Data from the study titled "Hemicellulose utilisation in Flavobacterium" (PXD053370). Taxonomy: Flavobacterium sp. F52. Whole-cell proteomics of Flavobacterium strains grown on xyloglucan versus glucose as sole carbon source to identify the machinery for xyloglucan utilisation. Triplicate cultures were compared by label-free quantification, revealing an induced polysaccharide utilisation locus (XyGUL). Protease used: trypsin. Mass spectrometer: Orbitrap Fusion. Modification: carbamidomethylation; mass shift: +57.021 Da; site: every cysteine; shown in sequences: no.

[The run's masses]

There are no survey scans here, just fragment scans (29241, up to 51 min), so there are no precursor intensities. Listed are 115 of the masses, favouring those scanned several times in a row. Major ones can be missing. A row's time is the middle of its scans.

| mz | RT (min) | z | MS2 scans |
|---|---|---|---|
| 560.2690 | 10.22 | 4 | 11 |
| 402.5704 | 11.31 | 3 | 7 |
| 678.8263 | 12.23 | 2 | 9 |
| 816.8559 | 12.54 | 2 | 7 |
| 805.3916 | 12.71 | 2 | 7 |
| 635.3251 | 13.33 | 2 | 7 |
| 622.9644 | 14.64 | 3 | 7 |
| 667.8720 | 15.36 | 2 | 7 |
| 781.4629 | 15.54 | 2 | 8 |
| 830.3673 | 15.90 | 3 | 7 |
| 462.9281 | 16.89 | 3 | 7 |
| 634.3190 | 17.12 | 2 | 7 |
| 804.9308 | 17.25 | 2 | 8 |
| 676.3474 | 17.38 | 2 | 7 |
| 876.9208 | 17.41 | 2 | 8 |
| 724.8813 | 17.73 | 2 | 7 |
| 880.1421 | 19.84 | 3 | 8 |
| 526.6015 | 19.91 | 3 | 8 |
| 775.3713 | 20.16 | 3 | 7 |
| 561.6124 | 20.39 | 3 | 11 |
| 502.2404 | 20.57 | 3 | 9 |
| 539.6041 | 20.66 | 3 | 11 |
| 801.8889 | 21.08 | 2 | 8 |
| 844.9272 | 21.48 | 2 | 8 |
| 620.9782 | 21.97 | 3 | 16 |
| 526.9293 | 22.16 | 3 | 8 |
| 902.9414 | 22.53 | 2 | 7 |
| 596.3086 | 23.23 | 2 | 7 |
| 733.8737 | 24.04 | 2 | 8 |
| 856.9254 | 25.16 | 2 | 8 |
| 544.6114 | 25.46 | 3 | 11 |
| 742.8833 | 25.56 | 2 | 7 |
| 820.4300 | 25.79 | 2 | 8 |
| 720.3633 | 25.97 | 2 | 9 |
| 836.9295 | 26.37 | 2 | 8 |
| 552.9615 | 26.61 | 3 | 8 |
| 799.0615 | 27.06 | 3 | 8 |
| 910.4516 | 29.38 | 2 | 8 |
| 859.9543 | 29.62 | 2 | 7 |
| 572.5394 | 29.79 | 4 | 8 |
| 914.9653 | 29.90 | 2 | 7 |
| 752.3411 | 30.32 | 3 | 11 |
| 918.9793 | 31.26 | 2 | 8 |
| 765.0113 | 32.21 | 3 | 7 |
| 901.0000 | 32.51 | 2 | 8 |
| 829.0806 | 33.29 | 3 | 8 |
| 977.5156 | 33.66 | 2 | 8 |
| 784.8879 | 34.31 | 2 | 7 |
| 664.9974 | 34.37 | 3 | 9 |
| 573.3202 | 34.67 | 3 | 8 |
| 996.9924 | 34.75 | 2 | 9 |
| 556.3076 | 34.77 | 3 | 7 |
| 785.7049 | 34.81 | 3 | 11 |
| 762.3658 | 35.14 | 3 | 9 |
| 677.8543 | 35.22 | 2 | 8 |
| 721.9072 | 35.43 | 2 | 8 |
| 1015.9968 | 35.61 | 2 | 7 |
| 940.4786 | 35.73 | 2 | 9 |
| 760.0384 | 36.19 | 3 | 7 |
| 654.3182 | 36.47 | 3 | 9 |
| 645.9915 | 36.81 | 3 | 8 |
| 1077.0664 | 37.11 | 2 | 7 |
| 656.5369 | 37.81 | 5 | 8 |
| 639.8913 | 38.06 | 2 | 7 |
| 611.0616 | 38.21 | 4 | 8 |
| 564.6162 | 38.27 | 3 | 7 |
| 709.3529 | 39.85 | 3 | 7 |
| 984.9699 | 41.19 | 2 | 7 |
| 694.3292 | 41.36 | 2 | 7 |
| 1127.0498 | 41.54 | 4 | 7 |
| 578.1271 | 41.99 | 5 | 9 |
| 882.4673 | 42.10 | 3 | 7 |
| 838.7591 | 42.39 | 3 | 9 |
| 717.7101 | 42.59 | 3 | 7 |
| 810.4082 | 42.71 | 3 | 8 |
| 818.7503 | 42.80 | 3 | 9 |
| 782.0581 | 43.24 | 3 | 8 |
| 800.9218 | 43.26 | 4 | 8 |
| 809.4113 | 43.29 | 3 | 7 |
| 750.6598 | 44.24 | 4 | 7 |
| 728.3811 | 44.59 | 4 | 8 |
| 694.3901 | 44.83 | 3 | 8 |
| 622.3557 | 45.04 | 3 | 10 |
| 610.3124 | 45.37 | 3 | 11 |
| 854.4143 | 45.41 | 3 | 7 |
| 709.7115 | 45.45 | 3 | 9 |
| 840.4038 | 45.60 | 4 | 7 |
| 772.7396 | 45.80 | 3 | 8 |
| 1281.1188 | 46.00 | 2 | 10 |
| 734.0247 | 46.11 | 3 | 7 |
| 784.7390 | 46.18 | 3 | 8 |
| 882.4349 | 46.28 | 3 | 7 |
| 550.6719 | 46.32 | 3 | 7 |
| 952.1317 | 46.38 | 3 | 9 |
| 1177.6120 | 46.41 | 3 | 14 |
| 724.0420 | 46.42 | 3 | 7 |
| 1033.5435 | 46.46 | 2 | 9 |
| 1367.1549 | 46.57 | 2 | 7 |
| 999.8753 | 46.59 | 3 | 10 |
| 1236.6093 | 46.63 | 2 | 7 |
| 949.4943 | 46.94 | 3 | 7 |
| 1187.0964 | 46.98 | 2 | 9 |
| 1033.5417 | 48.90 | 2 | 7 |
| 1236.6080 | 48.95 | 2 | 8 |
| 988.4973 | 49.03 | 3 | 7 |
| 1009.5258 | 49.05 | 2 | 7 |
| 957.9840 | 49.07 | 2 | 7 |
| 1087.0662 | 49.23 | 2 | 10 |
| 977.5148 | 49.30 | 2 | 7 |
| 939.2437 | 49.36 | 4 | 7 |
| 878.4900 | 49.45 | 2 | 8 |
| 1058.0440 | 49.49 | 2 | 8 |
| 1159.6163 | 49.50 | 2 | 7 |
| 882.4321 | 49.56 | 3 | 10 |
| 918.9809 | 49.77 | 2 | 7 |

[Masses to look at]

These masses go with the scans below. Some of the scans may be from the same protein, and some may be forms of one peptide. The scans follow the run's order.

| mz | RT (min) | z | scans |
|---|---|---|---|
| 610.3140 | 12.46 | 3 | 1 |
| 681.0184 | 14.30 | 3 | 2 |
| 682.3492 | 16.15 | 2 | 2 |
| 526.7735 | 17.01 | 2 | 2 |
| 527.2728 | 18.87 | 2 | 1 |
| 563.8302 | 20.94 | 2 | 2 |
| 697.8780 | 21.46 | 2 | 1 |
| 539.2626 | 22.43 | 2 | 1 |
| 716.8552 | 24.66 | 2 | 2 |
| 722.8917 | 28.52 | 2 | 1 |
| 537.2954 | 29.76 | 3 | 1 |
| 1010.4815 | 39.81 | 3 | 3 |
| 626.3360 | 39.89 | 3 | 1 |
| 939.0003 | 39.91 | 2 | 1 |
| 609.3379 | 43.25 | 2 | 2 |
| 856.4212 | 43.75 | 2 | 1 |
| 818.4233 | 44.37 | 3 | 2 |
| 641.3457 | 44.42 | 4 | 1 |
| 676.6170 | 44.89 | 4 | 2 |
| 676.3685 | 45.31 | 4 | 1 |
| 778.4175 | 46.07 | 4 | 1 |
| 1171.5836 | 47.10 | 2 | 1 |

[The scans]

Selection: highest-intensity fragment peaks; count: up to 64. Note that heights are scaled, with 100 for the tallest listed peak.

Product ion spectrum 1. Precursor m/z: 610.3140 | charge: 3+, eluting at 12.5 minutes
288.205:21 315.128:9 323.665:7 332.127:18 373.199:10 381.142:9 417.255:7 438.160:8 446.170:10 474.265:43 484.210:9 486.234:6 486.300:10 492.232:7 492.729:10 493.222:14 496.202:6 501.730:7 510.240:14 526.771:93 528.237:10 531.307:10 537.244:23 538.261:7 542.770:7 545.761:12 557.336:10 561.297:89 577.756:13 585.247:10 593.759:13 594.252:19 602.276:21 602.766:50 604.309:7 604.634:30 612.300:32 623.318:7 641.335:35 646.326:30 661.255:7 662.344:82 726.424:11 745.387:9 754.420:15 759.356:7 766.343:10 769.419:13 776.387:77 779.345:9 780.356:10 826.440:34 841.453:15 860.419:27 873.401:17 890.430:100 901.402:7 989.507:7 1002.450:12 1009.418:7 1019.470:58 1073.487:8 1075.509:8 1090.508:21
Candidates, best first:
#1 LRNEQLSQDVDNKNR [confident, 99%]
Interpreted peaks: {"323.665": "y5++", "373.199": "y6++", "417.255": "y3", "486.234": "y8-NH3++", "531.307": "y4", "538.261": "y9++", "542.770": "b9++", "604.309": "p-H2O+++", "604.634": "p-NH3+++", "623.318": "b5-H2O", "641.335": "b5", "646.326": "y5", "726.424": "a6", "745.387": "y6", "754.420": "b6", "841.453": "b7", "860.419": "y7", "1075.509": "y9"}
Probably mixed in: MAENNTSGEIR, charge 2, m/z 611.28; its peaks: b3 332.127, b4 446.170, y4 474.265, y5 561.297, b6 661.255, y6 662.344, y7 776.387, y8 890.430, y9 1019.470, y10 1090.508

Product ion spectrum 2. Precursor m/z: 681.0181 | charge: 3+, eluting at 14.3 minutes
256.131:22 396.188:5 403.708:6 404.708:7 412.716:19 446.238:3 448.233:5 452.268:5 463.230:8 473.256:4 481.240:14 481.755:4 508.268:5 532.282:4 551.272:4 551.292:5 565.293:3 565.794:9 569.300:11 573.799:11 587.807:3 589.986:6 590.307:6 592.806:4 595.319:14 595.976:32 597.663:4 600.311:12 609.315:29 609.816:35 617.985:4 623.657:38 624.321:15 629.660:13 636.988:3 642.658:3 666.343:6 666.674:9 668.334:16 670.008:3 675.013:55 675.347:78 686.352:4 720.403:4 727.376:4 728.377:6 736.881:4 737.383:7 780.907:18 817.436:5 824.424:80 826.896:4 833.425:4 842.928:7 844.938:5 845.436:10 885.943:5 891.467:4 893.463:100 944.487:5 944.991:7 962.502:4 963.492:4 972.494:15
Candidates, best first:
#1 PGTPGAPKPATGNAPGTPNPNK [fairly confident, 90%]
Interpreted peaks: {"256.131": "b3", "403.708": "y8-H2O++", "412.716": "y8++", "448.233": "y9++", "463.230": "b6-H2O", "481.240": "b6", "508.268": "b12-NH3++", "569.300": "y5", "573.799": "b13++", "595.976": "y19+++", "600.311": "b14-H2O++", "609.315": "b14++", "609.816": "b14++ iso1", "629.660": "y20+++", "668.334": "y14++", "675.013": "p-H2O+++", "675.347": "p-NH3+++", "686.352": "b16++", "727.376": "y7", "736.881": "b17++", "780.907": "y16++", "824.424": "y8", "833.425": "b19-H2O++", "844.938": "y18++", "845.436": "y18++ iso1", "893.463": "y19++", "963.492": "y21-H2O++", "972.494": "y21++"}

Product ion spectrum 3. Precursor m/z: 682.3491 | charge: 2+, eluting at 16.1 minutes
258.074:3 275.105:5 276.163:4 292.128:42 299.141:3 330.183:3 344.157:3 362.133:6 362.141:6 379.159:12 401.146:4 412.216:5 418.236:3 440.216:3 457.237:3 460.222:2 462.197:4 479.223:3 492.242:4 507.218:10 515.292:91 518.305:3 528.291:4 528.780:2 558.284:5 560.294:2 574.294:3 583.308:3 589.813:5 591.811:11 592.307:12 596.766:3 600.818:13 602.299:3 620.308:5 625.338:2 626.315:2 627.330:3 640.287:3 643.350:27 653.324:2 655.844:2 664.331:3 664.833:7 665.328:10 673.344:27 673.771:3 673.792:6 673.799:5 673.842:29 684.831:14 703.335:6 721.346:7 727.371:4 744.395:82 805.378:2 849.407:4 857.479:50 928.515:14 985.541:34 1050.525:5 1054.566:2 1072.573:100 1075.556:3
Candidates, best first:
#1 YQSGALTQPAATR [confident, 99%]
Interpreted peaks: {"275.105": "b2-NH3", "276.163": "y2", "292.128": "b2", "344.157": "internal QSGA", "362.133": "b3-NH3", "379.159": "b3", "418.236": "y4", "479.223": "a5", "507.218": "b5", "515.292": "y5", "591.811": "y12-H2O++", "592.307": "y12-NH3++", "600.818": "y12++", "602.299": "b6-H2O", "620.308": "b6", "625.338": "y6-H2O", "626.315": "y6-NH3", "643.350": "y6", "673.344": "p-H2O++", "673.842": "p-NH3++", "703.335": "b7-H2O", "721.346": "b7", "727.371": "y7-NH3", "744.395": "y7", "849.407": "b8", "857.479": "y8", "928.515": "y9", "985.541": "y10", "1054.566": "y11-H2O", "1072.573": "y11"}

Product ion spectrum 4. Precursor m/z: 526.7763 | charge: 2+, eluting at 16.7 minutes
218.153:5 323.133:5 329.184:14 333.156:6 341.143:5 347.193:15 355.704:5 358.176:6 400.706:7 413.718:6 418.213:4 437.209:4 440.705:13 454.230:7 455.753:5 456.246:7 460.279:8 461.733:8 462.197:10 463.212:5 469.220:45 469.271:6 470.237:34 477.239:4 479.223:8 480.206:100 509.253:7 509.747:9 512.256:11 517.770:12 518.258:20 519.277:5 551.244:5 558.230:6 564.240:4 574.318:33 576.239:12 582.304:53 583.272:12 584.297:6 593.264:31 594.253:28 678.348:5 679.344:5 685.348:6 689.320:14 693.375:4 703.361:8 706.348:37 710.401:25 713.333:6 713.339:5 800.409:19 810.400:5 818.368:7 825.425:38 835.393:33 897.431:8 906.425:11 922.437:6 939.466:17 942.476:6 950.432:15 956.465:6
Candidates, best first:
#1 LNDKIYMR [fairly confident, 90%]
Interpreted peaks: {"347.193": "y5-NH3++", "355.704": "y5++", "454.230": "b4-NH3", "469.220": "y3", "470.237": "y7++", "517.770": "p-H2O++", "582.304": "y4", "693.375": "y5-NH3", "710.401": "y5", "825.425": "y6", "922.437": "y7-NH3", "939.466": "y7"}

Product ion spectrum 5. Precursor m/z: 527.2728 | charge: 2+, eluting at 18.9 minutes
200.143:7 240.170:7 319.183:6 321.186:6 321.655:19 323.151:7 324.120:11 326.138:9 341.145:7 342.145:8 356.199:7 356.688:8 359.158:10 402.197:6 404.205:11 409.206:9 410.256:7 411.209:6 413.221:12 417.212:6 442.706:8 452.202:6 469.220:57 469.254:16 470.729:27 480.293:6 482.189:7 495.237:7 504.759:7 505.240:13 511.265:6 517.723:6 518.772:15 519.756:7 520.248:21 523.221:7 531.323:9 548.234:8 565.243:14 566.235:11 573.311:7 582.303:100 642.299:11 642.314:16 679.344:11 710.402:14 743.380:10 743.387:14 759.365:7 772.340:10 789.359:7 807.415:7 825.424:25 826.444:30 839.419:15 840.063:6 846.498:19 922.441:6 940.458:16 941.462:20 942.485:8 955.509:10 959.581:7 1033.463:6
Against scan 4, the neutral mass is about 0.99 Da heavier. Recurring here: that scan's y3, y4, y5 and y6. Shifted by that mass, divided by the ion's charge: scan 4's y7 to 940.458, y7++ to 470.729.
Candidates, best first:
#1 LN[+0.9840]DKIYMR [confident, 99%]
Interpreted peaks: {"326.138": "b3-H2O", "413.221": "y6++", "469.220": "y3", "470.729": "y7++", "582.303": "y4", "710.402": "y5", "807.415": "y6-H2O", "825.424": "y6", "922.441": "y7-H2O", "940.458": "y7"}

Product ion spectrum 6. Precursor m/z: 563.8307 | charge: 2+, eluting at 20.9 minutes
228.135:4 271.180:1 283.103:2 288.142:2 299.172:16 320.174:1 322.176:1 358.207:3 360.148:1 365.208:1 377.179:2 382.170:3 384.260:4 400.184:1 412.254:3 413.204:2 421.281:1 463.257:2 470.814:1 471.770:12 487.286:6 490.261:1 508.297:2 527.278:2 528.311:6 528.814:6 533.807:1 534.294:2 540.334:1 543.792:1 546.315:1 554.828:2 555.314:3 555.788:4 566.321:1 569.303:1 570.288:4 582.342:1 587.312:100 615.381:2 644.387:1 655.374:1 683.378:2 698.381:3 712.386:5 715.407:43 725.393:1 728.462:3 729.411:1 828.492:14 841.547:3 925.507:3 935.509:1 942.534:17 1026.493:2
Candidates, best first:
#1 ALNIKPLSDR [confident, 99%]
Source protein: Co-chaperonin GroES (groES, A0AA94JNK8, Flavobacterium columnare)
Interpreted peaks: {"228.135": "internal LN", "299.172": "b3", "358.207": "y6++", "360.148": "y3-NH3", "377.179": "y3", "384.260": "a4", "412.254": "b4", "413.204": "internal PLSD", "463.257": "y8-NH3++", "471.770": "y8++", "490.261": "y4", "528.311": "y9++", "528.814": "y9++ iso1", "554.828": "p-H2O++", "555.314": "p-NH3++", "569.303": "y5-H2O", "570.288": "y5-NH3", "587.312": "y5", "698.381": "y6-NH3", "715.407": "y6", "828.492": "y7", "925.507": "y8-NH3", "935.509": "b9-NH3", "942.534": "y8"}

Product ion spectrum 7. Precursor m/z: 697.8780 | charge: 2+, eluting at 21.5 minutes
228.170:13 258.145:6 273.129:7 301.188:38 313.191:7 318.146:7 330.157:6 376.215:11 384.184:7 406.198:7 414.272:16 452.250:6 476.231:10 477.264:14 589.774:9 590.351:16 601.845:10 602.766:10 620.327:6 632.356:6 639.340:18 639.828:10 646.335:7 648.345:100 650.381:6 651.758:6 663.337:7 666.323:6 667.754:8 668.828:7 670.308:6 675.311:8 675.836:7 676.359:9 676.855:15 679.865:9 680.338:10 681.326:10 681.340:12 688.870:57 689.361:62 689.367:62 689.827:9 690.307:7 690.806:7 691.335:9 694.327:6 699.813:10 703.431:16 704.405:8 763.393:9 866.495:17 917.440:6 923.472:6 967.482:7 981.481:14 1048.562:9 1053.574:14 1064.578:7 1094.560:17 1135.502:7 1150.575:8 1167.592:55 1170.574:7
Candidates, best first:
#1 VKDGEYLITGTAK [fairly confident, 90%]
Interpreted peaks: {"228.170": "b2", "301.188": "y3-H2O", "376.215": "y4", "406.198": "internal EYL", "477.264": "y5", "590.351": "y6", "639.340": "y12-H2O++", "639.828": "y12-NH3++", "648.345": "y12++", "688.870": "p-H2O++", "689.367": "p-NH3++", "703.431": "y7", "866.495": "y8", "1150.575": "y11-NH3", "1167.592": "y11"}

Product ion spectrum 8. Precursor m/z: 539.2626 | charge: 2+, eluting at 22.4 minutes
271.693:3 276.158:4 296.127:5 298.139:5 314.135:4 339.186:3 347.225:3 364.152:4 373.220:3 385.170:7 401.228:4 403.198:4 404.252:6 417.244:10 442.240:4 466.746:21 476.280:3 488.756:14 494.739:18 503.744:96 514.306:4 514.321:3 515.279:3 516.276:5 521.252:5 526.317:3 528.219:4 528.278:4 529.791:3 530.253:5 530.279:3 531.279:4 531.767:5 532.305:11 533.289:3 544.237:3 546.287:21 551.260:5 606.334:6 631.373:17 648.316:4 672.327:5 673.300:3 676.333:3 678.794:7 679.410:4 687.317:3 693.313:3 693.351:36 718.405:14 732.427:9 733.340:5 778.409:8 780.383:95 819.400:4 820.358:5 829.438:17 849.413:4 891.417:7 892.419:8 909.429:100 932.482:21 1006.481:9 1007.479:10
Candidates, best first:
#1 APESFEIER [confident, 99%]
Source protein: Allosteric NADP-dependent malic enzyme (SAMN02927916_0240, A0ABY0M648, Flavobacterium anhuiense)
Interpreted peaks: {"298.139": "b3", "314.135": "internal PES", "385.170": "b4", "417.244": "y3", "494.739": "y8-H2O++", "503.744": "y8++", "528.278": "y4-H2O", "530.253": "p-H2O++", "546.287": "y4", "676.333": "y5-NH3", "693.351": "y5", "780.383": "y6", "891.417": "y7-H2O", "909.429": "y7", "1006.481": "y8", "1007.479": "y8 iso1"}

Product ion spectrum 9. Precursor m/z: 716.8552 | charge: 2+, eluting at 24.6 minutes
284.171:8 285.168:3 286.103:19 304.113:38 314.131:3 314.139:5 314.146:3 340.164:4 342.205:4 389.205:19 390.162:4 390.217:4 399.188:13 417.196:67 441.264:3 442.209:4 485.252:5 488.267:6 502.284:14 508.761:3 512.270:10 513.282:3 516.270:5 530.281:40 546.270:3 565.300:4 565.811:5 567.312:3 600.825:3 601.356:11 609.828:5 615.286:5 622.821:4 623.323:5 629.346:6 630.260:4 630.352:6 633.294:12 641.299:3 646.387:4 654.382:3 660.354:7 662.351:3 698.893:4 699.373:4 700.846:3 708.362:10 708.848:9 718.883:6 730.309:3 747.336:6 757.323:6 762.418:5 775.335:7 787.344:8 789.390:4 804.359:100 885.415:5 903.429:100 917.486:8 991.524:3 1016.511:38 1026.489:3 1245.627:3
Candidates, best first:
#1 STDLIVGNSFDHK [confident, 99%]
Interpreted peaks: {"284.171": "y2", "286.103": "b3-H2O", "304.113": "b3", "389.205": "a4", "399.188": "b4-H2O", "417.196": "b4", "502.284": "a5", "508.761": "y9++", "512.270": "b5-H2O", "530.281": "b5", "546.270": "y4", "565.300": "y10++", "601.356": "a6", "615.286": "y5-H2O", "622.821": "y11++", "623.323": "y11++ iso1", "629.346": "b6", "633.294": "y5", "730.309": "y6-NH3", "747.336": "y6", "787.344": "y7-NH3", "804.359": "y7", "885.415": "y8-H2O", "903.429": "y8", "1016.511": "y9"}

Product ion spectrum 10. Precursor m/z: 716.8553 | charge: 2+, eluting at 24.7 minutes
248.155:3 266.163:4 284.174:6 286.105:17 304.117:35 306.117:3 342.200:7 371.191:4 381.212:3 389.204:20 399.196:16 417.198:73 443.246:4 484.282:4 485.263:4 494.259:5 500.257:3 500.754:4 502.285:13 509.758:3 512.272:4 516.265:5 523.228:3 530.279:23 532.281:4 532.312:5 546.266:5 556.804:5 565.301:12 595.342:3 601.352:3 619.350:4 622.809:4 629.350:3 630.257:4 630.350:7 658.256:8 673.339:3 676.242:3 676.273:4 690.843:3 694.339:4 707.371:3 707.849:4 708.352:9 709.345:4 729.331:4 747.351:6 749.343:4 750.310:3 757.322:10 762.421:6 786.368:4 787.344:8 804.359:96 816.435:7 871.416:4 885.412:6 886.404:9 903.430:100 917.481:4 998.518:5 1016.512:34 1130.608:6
The same precursor as scan 9 and at about the same time. Shared peaks include scan 9's y2, y4, y6, y7, y8, y9, y10++ and y11++.
Candidates, best first:
#1 STDLIVGNSFDHK [confident, 99%]
Interpreted peaks: {"284.174": "y2", "286.105": "b3-H2O", "304.117": "b3", "342.200": "internal DLI", "389.204": "a4", "399.196": "y3", "417.198": "b4", "443.246": "internal TDLI", "502.285": "a5", "512.272": "b5-H2O", "530.279": "b5", "546.266": "y4", "565.301": "y10++", "601.352": "a6", "622.809": "y11++", "629.350": "b6", "673.339": "y12++", "707.849": "p-H2O++", "708.352": "p-NH3++", "729.331": "y6-H2O", "747.351": "y6", "787.344": "y7-NH3", "804.359": "y7", "885.412": "y8-H2O", "886.404": "y8-NH3", "903.430": "y8", "998.518": "y9-H2O", "1016.512": "y9"}

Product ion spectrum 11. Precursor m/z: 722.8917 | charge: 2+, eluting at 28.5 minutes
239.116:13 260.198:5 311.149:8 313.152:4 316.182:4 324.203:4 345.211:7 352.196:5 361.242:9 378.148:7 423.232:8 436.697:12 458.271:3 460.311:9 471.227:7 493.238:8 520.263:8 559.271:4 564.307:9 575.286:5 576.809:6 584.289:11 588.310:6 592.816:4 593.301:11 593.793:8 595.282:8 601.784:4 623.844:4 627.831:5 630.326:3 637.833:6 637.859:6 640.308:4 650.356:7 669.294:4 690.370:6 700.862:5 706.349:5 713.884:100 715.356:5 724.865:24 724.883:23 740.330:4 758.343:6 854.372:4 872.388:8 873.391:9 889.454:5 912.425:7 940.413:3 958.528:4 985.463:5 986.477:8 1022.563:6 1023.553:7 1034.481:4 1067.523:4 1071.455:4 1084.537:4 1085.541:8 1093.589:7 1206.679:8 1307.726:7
Candidates, best first:
#1 HTIAGDYNLVTLK [confident, 99%]
Source protein: 2-dehydro-3-deoxygluconokinase (kdgK, A0AAC9D4C4, Flavobacterium anhuiense)
Interpreted peaks: {"239.116": "b2", "260.198": "y2", "324.203": "a3", "352.196": "b3", "361.242": "y3", "423.232": "b4", "436.697": "b8++", "460.311": "y4", "493.238": "b9++", "584.289": "b11-H2O++", "593.301": "b11++", "595.282": "b6", "713.884": "p-H2O++", "740.330": "b7-H2O", "758.343": "b7", "854.372": "b8-H2O", "872.388": "b8", "985.463": "b9", "1022.563": "y9", "1067.523": "b10-NH3", "1084.537": "b10", "1093.589": "y10", "1206.679": "y11", "1307.726": "y12"}

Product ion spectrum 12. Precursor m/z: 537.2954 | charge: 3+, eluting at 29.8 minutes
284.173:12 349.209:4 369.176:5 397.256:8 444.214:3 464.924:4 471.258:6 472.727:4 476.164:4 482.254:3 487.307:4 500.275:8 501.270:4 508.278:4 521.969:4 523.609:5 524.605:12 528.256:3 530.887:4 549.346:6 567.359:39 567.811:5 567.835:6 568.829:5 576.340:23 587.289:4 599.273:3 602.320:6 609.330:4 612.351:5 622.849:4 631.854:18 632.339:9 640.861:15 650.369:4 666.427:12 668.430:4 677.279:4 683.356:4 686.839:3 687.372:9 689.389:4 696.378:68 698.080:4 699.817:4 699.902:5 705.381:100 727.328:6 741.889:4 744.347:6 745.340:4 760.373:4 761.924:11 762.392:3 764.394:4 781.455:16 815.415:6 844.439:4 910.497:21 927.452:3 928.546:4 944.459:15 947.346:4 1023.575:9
Candidates, best first:
#1 SIEEKIEDVGLLHK [leaning, 70%]
#2 SLEEKIEDVGLLHK [doubtful, 30%]
Leucine and isoleucine cannot be told apart here.
Source protein: Xylose isomerase (BB050_03247, A0AAC9GKK7, Flavobacterium anhuiense)
Interpreted peaks for the first candidate: {"284.173": "y2", "397.256": "y3", "472.727": "b8++", "567.359": "y5", "576.340": "y10++", "631.854": "y11-H2O++", "640.861": "y11++", "666.427": "y6", "683.356": "b6-NH3", "696.378": "y12-H2O++", "705.381": "y12++", "761.924": "y13++", "781.455": "y7", "910.497": "y8", "944.459": "b8", "1023.575": "y9"}

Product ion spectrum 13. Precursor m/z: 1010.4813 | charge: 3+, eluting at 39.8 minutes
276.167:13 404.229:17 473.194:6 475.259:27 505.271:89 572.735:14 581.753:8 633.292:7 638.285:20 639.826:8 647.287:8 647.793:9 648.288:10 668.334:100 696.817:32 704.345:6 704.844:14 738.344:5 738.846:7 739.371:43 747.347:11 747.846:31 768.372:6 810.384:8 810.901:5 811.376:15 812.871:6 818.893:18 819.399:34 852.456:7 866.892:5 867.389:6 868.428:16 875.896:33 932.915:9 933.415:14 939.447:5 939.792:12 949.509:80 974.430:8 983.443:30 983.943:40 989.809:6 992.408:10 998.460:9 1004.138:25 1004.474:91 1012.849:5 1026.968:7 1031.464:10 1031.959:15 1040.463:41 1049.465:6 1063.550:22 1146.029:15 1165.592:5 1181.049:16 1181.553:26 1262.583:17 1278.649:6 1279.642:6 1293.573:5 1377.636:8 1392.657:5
Candidates, best first: no confident match

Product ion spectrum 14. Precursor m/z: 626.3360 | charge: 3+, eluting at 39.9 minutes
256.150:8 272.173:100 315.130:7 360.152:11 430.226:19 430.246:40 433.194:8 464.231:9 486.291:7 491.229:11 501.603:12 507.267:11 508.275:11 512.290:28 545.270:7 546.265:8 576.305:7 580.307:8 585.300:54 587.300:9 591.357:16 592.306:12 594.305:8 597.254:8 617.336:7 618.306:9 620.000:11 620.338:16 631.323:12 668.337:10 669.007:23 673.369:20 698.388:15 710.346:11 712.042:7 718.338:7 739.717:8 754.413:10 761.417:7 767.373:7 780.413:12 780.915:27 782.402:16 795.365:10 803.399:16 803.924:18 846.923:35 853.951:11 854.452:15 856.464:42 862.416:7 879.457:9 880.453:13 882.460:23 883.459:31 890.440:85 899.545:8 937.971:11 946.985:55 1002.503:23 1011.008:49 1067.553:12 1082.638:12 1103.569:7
Candidates, best first:
#1 LGFGQEYIIPKPFDPR [fairly confident, 90%]
Source protein: Allosteric NADP-dependent malic enzyme (SAMN02927916_0240, A0ABY0M648, Flavobacterium anhuiense)
Interpreted peaks: {"272.173": "y2", "315.130": "internal GQE", "585.300": "internal PKPFD", "620.338": "p-H2O+++", "631.323": "y5", "767.373": "a7", "780.413": "y13++", "795.365": "b7", "853.951": "y14++", "854.452": "y14++ iso1", "856.464": "y7", "882.460": "y15++", "890.440": "b8-H2O", "1082.638": "y9"}
Probably mixed in: IASTLQISEDEYKEILKDPWK, charge 4, m/z 627.33; its peaks: y3 430.246, b5 486.291, y4 545.270, y5 673.369

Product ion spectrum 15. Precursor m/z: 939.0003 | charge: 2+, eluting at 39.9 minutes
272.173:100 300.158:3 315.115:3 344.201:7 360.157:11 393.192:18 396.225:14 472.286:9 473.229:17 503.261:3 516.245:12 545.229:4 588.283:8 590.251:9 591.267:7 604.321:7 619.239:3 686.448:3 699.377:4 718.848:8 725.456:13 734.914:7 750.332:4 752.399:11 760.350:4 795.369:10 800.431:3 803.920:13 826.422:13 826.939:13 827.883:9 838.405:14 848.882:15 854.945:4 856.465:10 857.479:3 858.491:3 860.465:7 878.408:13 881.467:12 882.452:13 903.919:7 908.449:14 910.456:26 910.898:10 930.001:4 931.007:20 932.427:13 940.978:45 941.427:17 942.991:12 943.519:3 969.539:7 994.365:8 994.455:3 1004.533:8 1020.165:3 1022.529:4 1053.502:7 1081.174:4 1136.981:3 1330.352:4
The same neutral mass as scan 14, at another charge and at about the same time. Recurring here: that scan's b7, y2, y7 and y15++.
Candidates, best first:
#1 LGFGQEYIIPKPFDPR [fairly confident, 90%]
Source protein: Allosteric NADP-dependent malic enzyme (SAMN02927916_0240, A0ABY0M648, Flavobacterium anhuiense)
Interpreted peaks: {"272.173": "y2", "360.157": "internal PFD", "503.261": "b5", "795.369": "b7", "856.465": "y7", "882.452": "y15++", "908.449": "b8", "930.001": "p-H2O++", "969.539": "y8"}

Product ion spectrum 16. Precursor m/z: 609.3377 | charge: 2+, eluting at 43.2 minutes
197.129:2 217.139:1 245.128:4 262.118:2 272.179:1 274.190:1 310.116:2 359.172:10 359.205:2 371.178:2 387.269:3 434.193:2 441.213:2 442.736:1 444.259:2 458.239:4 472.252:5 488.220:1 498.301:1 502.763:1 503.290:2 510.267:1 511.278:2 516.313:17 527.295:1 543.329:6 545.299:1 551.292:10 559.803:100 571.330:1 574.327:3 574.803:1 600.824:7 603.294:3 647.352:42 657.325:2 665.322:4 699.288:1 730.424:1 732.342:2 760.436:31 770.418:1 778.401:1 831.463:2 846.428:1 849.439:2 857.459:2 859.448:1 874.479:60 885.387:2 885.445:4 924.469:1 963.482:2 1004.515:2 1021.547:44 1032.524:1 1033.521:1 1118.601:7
Candidates, best first:
#1 VPFNLMELVR [confident, 99%]
Interpreted peaks: {"197.129": "b2", "245.128": "internal PF", "262.118": "internal FN", "274.190": "y2", "359.172": "internal PFN", "387.269": "y3", "441.213": "b4-NH3", "458.239": "b4", "472.252": "internal PFNL", "498.301": "y4-H2O", "502.763": "y8-NH3++", "511.278": "y8++", "516.313": "y4", "551.292": "y9-NH3++", "559.803": "y9++", "600.824": "p-NH3++", "603.294": "internal PFNLM", "647.352": "y5", "732.342": "internal PFNLME", "760.436": "y6", "857.459": "y7-NH3", "874.479": "y7", "1004.515": "y8-NH3", "1021.547": "y8", "1118.601": "y9"}

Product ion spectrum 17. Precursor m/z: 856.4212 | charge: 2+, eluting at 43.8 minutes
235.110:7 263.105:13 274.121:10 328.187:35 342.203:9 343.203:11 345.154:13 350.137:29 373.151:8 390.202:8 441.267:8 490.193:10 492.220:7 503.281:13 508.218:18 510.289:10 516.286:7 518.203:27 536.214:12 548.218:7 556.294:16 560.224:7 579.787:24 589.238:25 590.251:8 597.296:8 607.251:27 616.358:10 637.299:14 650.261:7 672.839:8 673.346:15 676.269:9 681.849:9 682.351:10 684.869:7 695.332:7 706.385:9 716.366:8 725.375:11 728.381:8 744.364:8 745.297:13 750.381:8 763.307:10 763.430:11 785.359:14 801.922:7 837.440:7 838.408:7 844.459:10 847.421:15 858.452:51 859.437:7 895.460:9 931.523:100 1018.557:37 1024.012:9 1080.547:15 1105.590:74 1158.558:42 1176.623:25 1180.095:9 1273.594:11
Candidates, best first:
#1 DFSWASSPAFILDGAK [confident, 99%]
Source protein: Peptidase M1 membrane alanine aminopeptidase domain-containing protein (SAMN02927916_2487, A0ABY0LRK1, Flavobacterium anhuiense)
Interpreted peaks: {"235.110": "a2", "263.105": "b2", "274.121": "internal SW", "342.203": "internal ILD", "345.154": "internal SWA", "350.137": "b3", "390.202": "y4", "503.281": "y5", "508.218": "a4", "518.203": "b4-H2O", "536.214": "b4", "589.238": "b5-H2O", "607.251": "b5", "616.358": "y6", "672.839": "y13-H2O++", "673.346": "y13-NH3++", "676.269": "b6-H2O", "681.849": "y13++", "682.351": "y13++ iso1", "716.366": "y14-H2O++", "725.375": "y14++", "763.307": "b7-H2O", "763.430": "y7", "847.421": "p-H2O++", "931.523": "y9", "1018.557": "y10", "1105.590": "y11", "1176.623": "y12"}

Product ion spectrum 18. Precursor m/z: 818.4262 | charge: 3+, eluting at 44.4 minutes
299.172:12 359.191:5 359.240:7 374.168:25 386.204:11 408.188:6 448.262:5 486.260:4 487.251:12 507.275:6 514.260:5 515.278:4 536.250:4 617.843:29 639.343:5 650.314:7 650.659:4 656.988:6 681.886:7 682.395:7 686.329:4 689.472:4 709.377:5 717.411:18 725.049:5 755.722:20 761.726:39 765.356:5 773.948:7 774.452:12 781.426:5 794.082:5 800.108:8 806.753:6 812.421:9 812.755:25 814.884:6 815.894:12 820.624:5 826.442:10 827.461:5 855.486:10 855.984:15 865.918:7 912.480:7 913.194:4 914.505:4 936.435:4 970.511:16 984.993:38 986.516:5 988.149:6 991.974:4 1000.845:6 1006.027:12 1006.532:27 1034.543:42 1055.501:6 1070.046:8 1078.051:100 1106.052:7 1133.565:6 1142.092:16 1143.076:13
Candidates, best first:
#1 GLQSGADDYLAKPFLFEELLAR [confident, 99%]
Interpreted peaks: {"299.172": "b3", "359.240": "y3", "386.204": "b4", "514.260": "b6", "617.843": "y10++", "650.314": "b13-NH3++", "681.886": "y11++", "717.411": "y12++", "761.726": "y20+++", "773.948": "y13++", "774.452": "y13++ iso1", "812.421": "p-H2O+++", "812.755": "p-NH3+++", "855.486": "y14++", "855.984": "y14++ iso1", "970.511": "y16++", "1006.027": "y17++", "1006.532": "y17++ iso1", "1034.543": "y18++", "1078.051": "y19++", "1133.565": "y20-NH3++", "1142.092": "y20++"}

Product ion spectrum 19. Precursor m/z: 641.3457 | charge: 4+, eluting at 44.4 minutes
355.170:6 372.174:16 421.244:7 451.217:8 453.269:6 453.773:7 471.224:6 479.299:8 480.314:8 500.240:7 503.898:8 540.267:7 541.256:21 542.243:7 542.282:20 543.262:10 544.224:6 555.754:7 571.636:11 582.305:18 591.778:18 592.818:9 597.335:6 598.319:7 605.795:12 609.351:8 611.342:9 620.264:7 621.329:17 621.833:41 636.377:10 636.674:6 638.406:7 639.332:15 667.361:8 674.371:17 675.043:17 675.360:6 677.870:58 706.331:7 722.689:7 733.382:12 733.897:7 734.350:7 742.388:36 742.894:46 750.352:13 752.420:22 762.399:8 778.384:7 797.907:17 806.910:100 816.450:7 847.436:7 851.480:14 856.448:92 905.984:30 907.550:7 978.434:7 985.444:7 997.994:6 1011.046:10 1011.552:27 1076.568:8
Candidates, best first:
#1 AVELEPLVVEELGDYGKELFGKK [confident, 99%]
Interpreted peaks: {"372.174": "internal ELE", "453.269": "internal LEPL", "453.773": "y8++", "479.299": "y4", "542.282": "b5", "592.818": "y10++", "611.342": "a6", "621.329": "y11++", "639.332": "b6", "667.361": "internal PLVVEE", "674.371": "y18+++", "677.870": "y12++", "733.382": "y13-H2O++", "742.388": "y13++", "742.894": "y13++ iso1", "752.420": "b7", "797.907": "y14-H2O++", "806.910": "y14++", "847.436": "y15-H2O++", "851.480": "b8", "856.448": "y15++", "905.984": "y16++", "1011.046": "y18++"}

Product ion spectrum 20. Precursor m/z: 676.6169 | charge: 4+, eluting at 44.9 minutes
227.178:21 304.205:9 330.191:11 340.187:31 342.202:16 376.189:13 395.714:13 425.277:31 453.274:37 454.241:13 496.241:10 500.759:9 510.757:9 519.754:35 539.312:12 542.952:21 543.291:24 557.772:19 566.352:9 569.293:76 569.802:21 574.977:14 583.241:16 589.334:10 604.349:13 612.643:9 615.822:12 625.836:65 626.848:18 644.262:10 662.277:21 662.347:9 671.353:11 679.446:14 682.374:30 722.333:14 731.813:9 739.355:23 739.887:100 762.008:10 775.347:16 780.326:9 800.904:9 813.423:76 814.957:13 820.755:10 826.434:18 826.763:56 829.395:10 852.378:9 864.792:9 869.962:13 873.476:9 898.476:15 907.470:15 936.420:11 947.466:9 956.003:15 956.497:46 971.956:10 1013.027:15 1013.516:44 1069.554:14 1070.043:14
Candidates, best first:
#1 IIPEIINN[+0.9840]GLFDILVMGTHGHTGLK [fairly confident, 90%]
#2 IIPEIIN[+0.9840]NGLFDILVMGTHGHTGLK [doubtful, 5%]
Same sequence; the site is what is uncertain.
Interpreted peaks for the first candidate: {"227.178": "b2", "340.187": "internal IPE", "342.202": "internal DIL", "376.189": "internal LFD", "425.277": "a4", "453.274": "b4", "454.241": "y9++", "510.757": "y10-H2O++", "519.754": "y10++", "566.352": "b5", "569.293": "y11++", "625.836": "y12++", "679.446": "b6", "682.374": "y13++", "739.887": "y14++", "813.423": "y15++", "826.434": "y23+++", "869.962": "y16++", "898.476": "y17++", "907.470": "y9", "947.466": "y18-NH3++", "956.003": "y18++", "1013.027": "y19++", "1069.554": "y20++"}

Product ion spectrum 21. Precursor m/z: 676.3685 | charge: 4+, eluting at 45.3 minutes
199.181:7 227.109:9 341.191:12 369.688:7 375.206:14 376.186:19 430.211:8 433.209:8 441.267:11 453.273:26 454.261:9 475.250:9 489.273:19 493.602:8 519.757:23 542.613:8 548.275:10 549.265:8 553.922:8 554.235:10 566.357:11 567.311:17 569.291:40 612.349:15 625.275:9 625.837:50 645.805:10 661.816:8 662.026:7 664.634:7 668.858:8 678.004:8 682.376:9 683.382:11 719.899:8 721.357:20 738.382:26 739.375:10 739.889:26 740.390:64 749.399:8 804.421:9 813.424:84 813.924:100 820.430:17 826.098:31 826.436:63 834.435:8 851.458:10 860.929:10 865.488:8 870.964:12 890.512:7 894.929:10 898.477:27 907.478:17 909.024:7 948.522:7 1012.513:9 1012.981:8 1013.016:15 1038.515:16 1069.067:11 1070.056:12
Relative to scan 20, this peptide measures about 0.99 Da lighter. The peaks in common include scan 20's y9, y10++, y11++, y12++, y13++, y14++, y15++ and y17++. Moved by the same mass, divided by the ion's charge: that scan's y19++ to 1012.513, y20++ to 1069.067, y23+++ to 826.098.
Candidates, best first:
#1 IIPEIINNGLFDILVMGTHGHTGLK [confident, 99%]
Interpreted peaks: {"199.181": "a2", "375.206": "y7++", "376.186": "internal LFD", "433.209": "internal GLFD", "441.267": "internal DILV", "453.273": "b4", "489.273": "internal LFDI", "493.602": "y14+++", "519.757": "y10++", "542.613": "y15+++", "566.357": "b5", "567.311": "internal PEIIN", "569.291": "y11++", "612.349": "y6", "625.837": "y12++", "682.376": "y13++", "739.889": "y14++", "749.399": "y7", "804.421": "y15-H2O++", "813.424": "y15++", "813.924": "y15++ iso1", "826.098": "y23+++", "826.436": "y23+++ iso1", "890.512": "b8-NH3", "898.477": "y17++", "907.478": "y9", "1012.513": "y19++", "1013.016": "y19++ iso1", "1038.515": "y10", "1069.067": "y20++"}

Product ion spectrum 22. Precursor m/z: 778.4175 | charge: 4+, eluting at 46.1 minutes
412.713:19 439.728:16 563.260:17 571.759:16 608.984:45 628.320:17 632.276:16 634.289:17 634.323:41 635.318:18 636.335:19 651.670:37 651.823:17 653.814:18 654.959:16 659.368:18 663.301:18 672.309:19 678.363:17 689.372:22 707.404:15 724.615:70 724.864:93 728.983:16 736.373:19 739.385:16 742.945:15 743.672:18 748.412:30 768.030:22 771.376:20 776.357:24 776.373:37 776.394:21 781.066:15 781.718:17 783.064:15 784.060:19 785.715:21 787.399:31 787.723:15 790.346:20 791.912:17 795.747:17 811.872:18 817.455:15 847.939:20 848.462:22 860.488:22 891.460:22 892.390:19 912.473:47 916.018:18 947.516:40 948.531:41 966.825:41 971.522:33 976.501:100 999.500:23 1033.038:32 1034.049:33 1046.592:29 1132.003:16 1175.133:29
Candidates, best first:
#1 AQTLVDLGHHLPNANIEQIVSLLLMENK [fairly confident, 90%]
Source protein: Xylose isomerase (BB050_03247, A0AAC9GKK7, Flavobacterium anhuiense)
Interpreted peaks: {"628.320": "b6", "634.323": "y5", "847.939": "b16++", "860.488": "y7", "912.473": "b17++", "947.516": "y8", "976.501": "b18++", "1033.038": "b19++", "1046.592": "y9"}

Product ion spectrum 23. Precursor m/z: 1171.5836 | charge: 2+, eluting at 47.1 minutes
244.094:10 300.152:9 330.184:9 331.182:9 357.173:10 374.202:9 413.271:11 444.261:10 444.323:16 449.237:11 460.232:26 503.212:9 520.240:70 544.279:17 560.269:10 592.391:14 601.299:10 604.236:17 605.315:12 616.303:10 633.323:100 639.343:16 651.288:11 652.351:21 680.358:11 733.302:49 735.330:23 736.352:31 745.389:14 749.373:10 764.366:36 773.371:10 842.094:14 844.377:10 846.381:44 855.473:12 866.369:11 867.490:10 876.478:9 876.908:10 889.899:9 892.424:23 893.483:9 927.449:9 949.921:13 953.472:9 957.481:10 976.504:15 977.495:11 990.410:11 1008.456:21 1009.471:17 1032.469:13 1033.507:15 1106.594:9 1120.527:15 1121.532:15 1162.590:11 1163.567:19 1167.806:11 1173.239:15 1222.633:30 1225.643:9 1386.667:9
Candidates, best first:
#1 YIDQIMQDLPEEFEFAILK [fairly confident, 90%]
Interpreted peaks: {"357.173": "internal IDQ", "444.323": "y4", "503.212": "b4-NH3", "520.240": "b4", "616.303": "b5-NH3", "633.323": "b5", "764.366": "b6", "867.490": "y7", "892.424": "b7", "990.410": "b8-NH3", "1033.507": "y17++", "1120.527": "b9", "1121.532": "b9 iso1", "1162.590": "p-H2O++", "1222.633": "y10"}

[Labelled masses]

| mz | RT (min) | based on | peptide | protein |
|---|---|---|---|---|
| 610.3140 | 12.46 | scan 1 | LRNEQLSQDVDNKNR | - |
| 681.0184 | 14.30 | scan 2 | PGTPGAPKPATGNAPGTPNPNK | - |
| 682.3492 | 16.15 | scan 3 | YQSGALTQPAATR | - |
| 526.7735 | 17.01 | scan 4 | LNDKIYMR | - |
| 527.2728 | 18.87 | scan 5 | LN[+0.9840]DKIYMR | - |
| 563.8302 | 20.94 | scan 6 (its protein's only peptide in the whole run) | ALNIKPLSDR | groES (rests on one peptide) |
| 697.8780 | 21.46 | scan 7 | VKDGEYLITGTAK | - |
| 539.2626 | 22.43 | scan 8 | APESFEIER | Allosteric NADP-dependent malic enzyme (A0ABY0M648) |
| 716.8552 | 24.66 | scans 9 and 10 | STDLIVGNSFDHK | - |
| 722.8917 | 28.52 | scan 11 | HTIAGDYNLVTLK | kdgK |
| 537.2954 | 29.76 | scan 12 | SIEEKIEDVGLLHK (I or L uncertain) | Xylose isomerase (A0AAC9GKK7) |
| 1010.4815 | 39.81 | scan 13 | no label | - |
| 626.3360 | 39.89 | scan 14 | LGFGQEYIIPKPFDPR | Allosteric NADP-dependent malic enzyme (A0ABY0M648) |
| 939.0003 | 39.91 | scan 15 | LGFGQEYIIPKPFDPR | Allosteric NADP-dependent malic enzyme (A0ABY0M648) |
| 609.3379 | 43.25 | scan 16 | VPFNLMELVR | - |
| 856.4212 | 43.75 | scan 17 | DFSWASSPAFILDGAK | Peptidase M1 membrane alanine aminopeptidase domain-containing protein (A0ABY0LRK1) |
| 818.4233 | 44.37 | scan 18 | GLQSGADDYLAKPFLFEELLAR | - |
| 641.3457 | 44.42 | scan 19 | AVELEPLVVEELGDYGKELFGKK | - |
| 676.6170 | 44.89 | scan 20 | IIPEIINN[+0.9840]GLFDILVMGTHGHTGLK (site uncertain) | - |
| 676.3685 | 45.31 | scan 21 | IIPEIINNGLFDILVMGTHGHTGLK | - |
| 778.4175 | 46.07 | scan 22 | AQTLVDLGHHLPNANIEQIVSLLLMENK | Xylose isomerase (A0AAC9GKK7) |
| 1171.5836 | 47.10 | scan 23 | YIDQIMQDLPEEFEFAILK | - |

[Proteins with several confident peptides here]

- Scans 8, 14 and 15: 2 peptides of Allosteric NADP-dependent malic enzyme (SAMN02927916_0240, A0ABY0M648, Flavobacterium anhuiense). These scans cover residues 141-149 and 371-386 of its 763 residues.
- Scans 12 and 22: 2 peptides of Xylose isomerase (BB050_03247, A0AAC9GKK7, Flavobacterium anhuiense). These scans cover residues 70-83 and 243-270 of its 424 residues.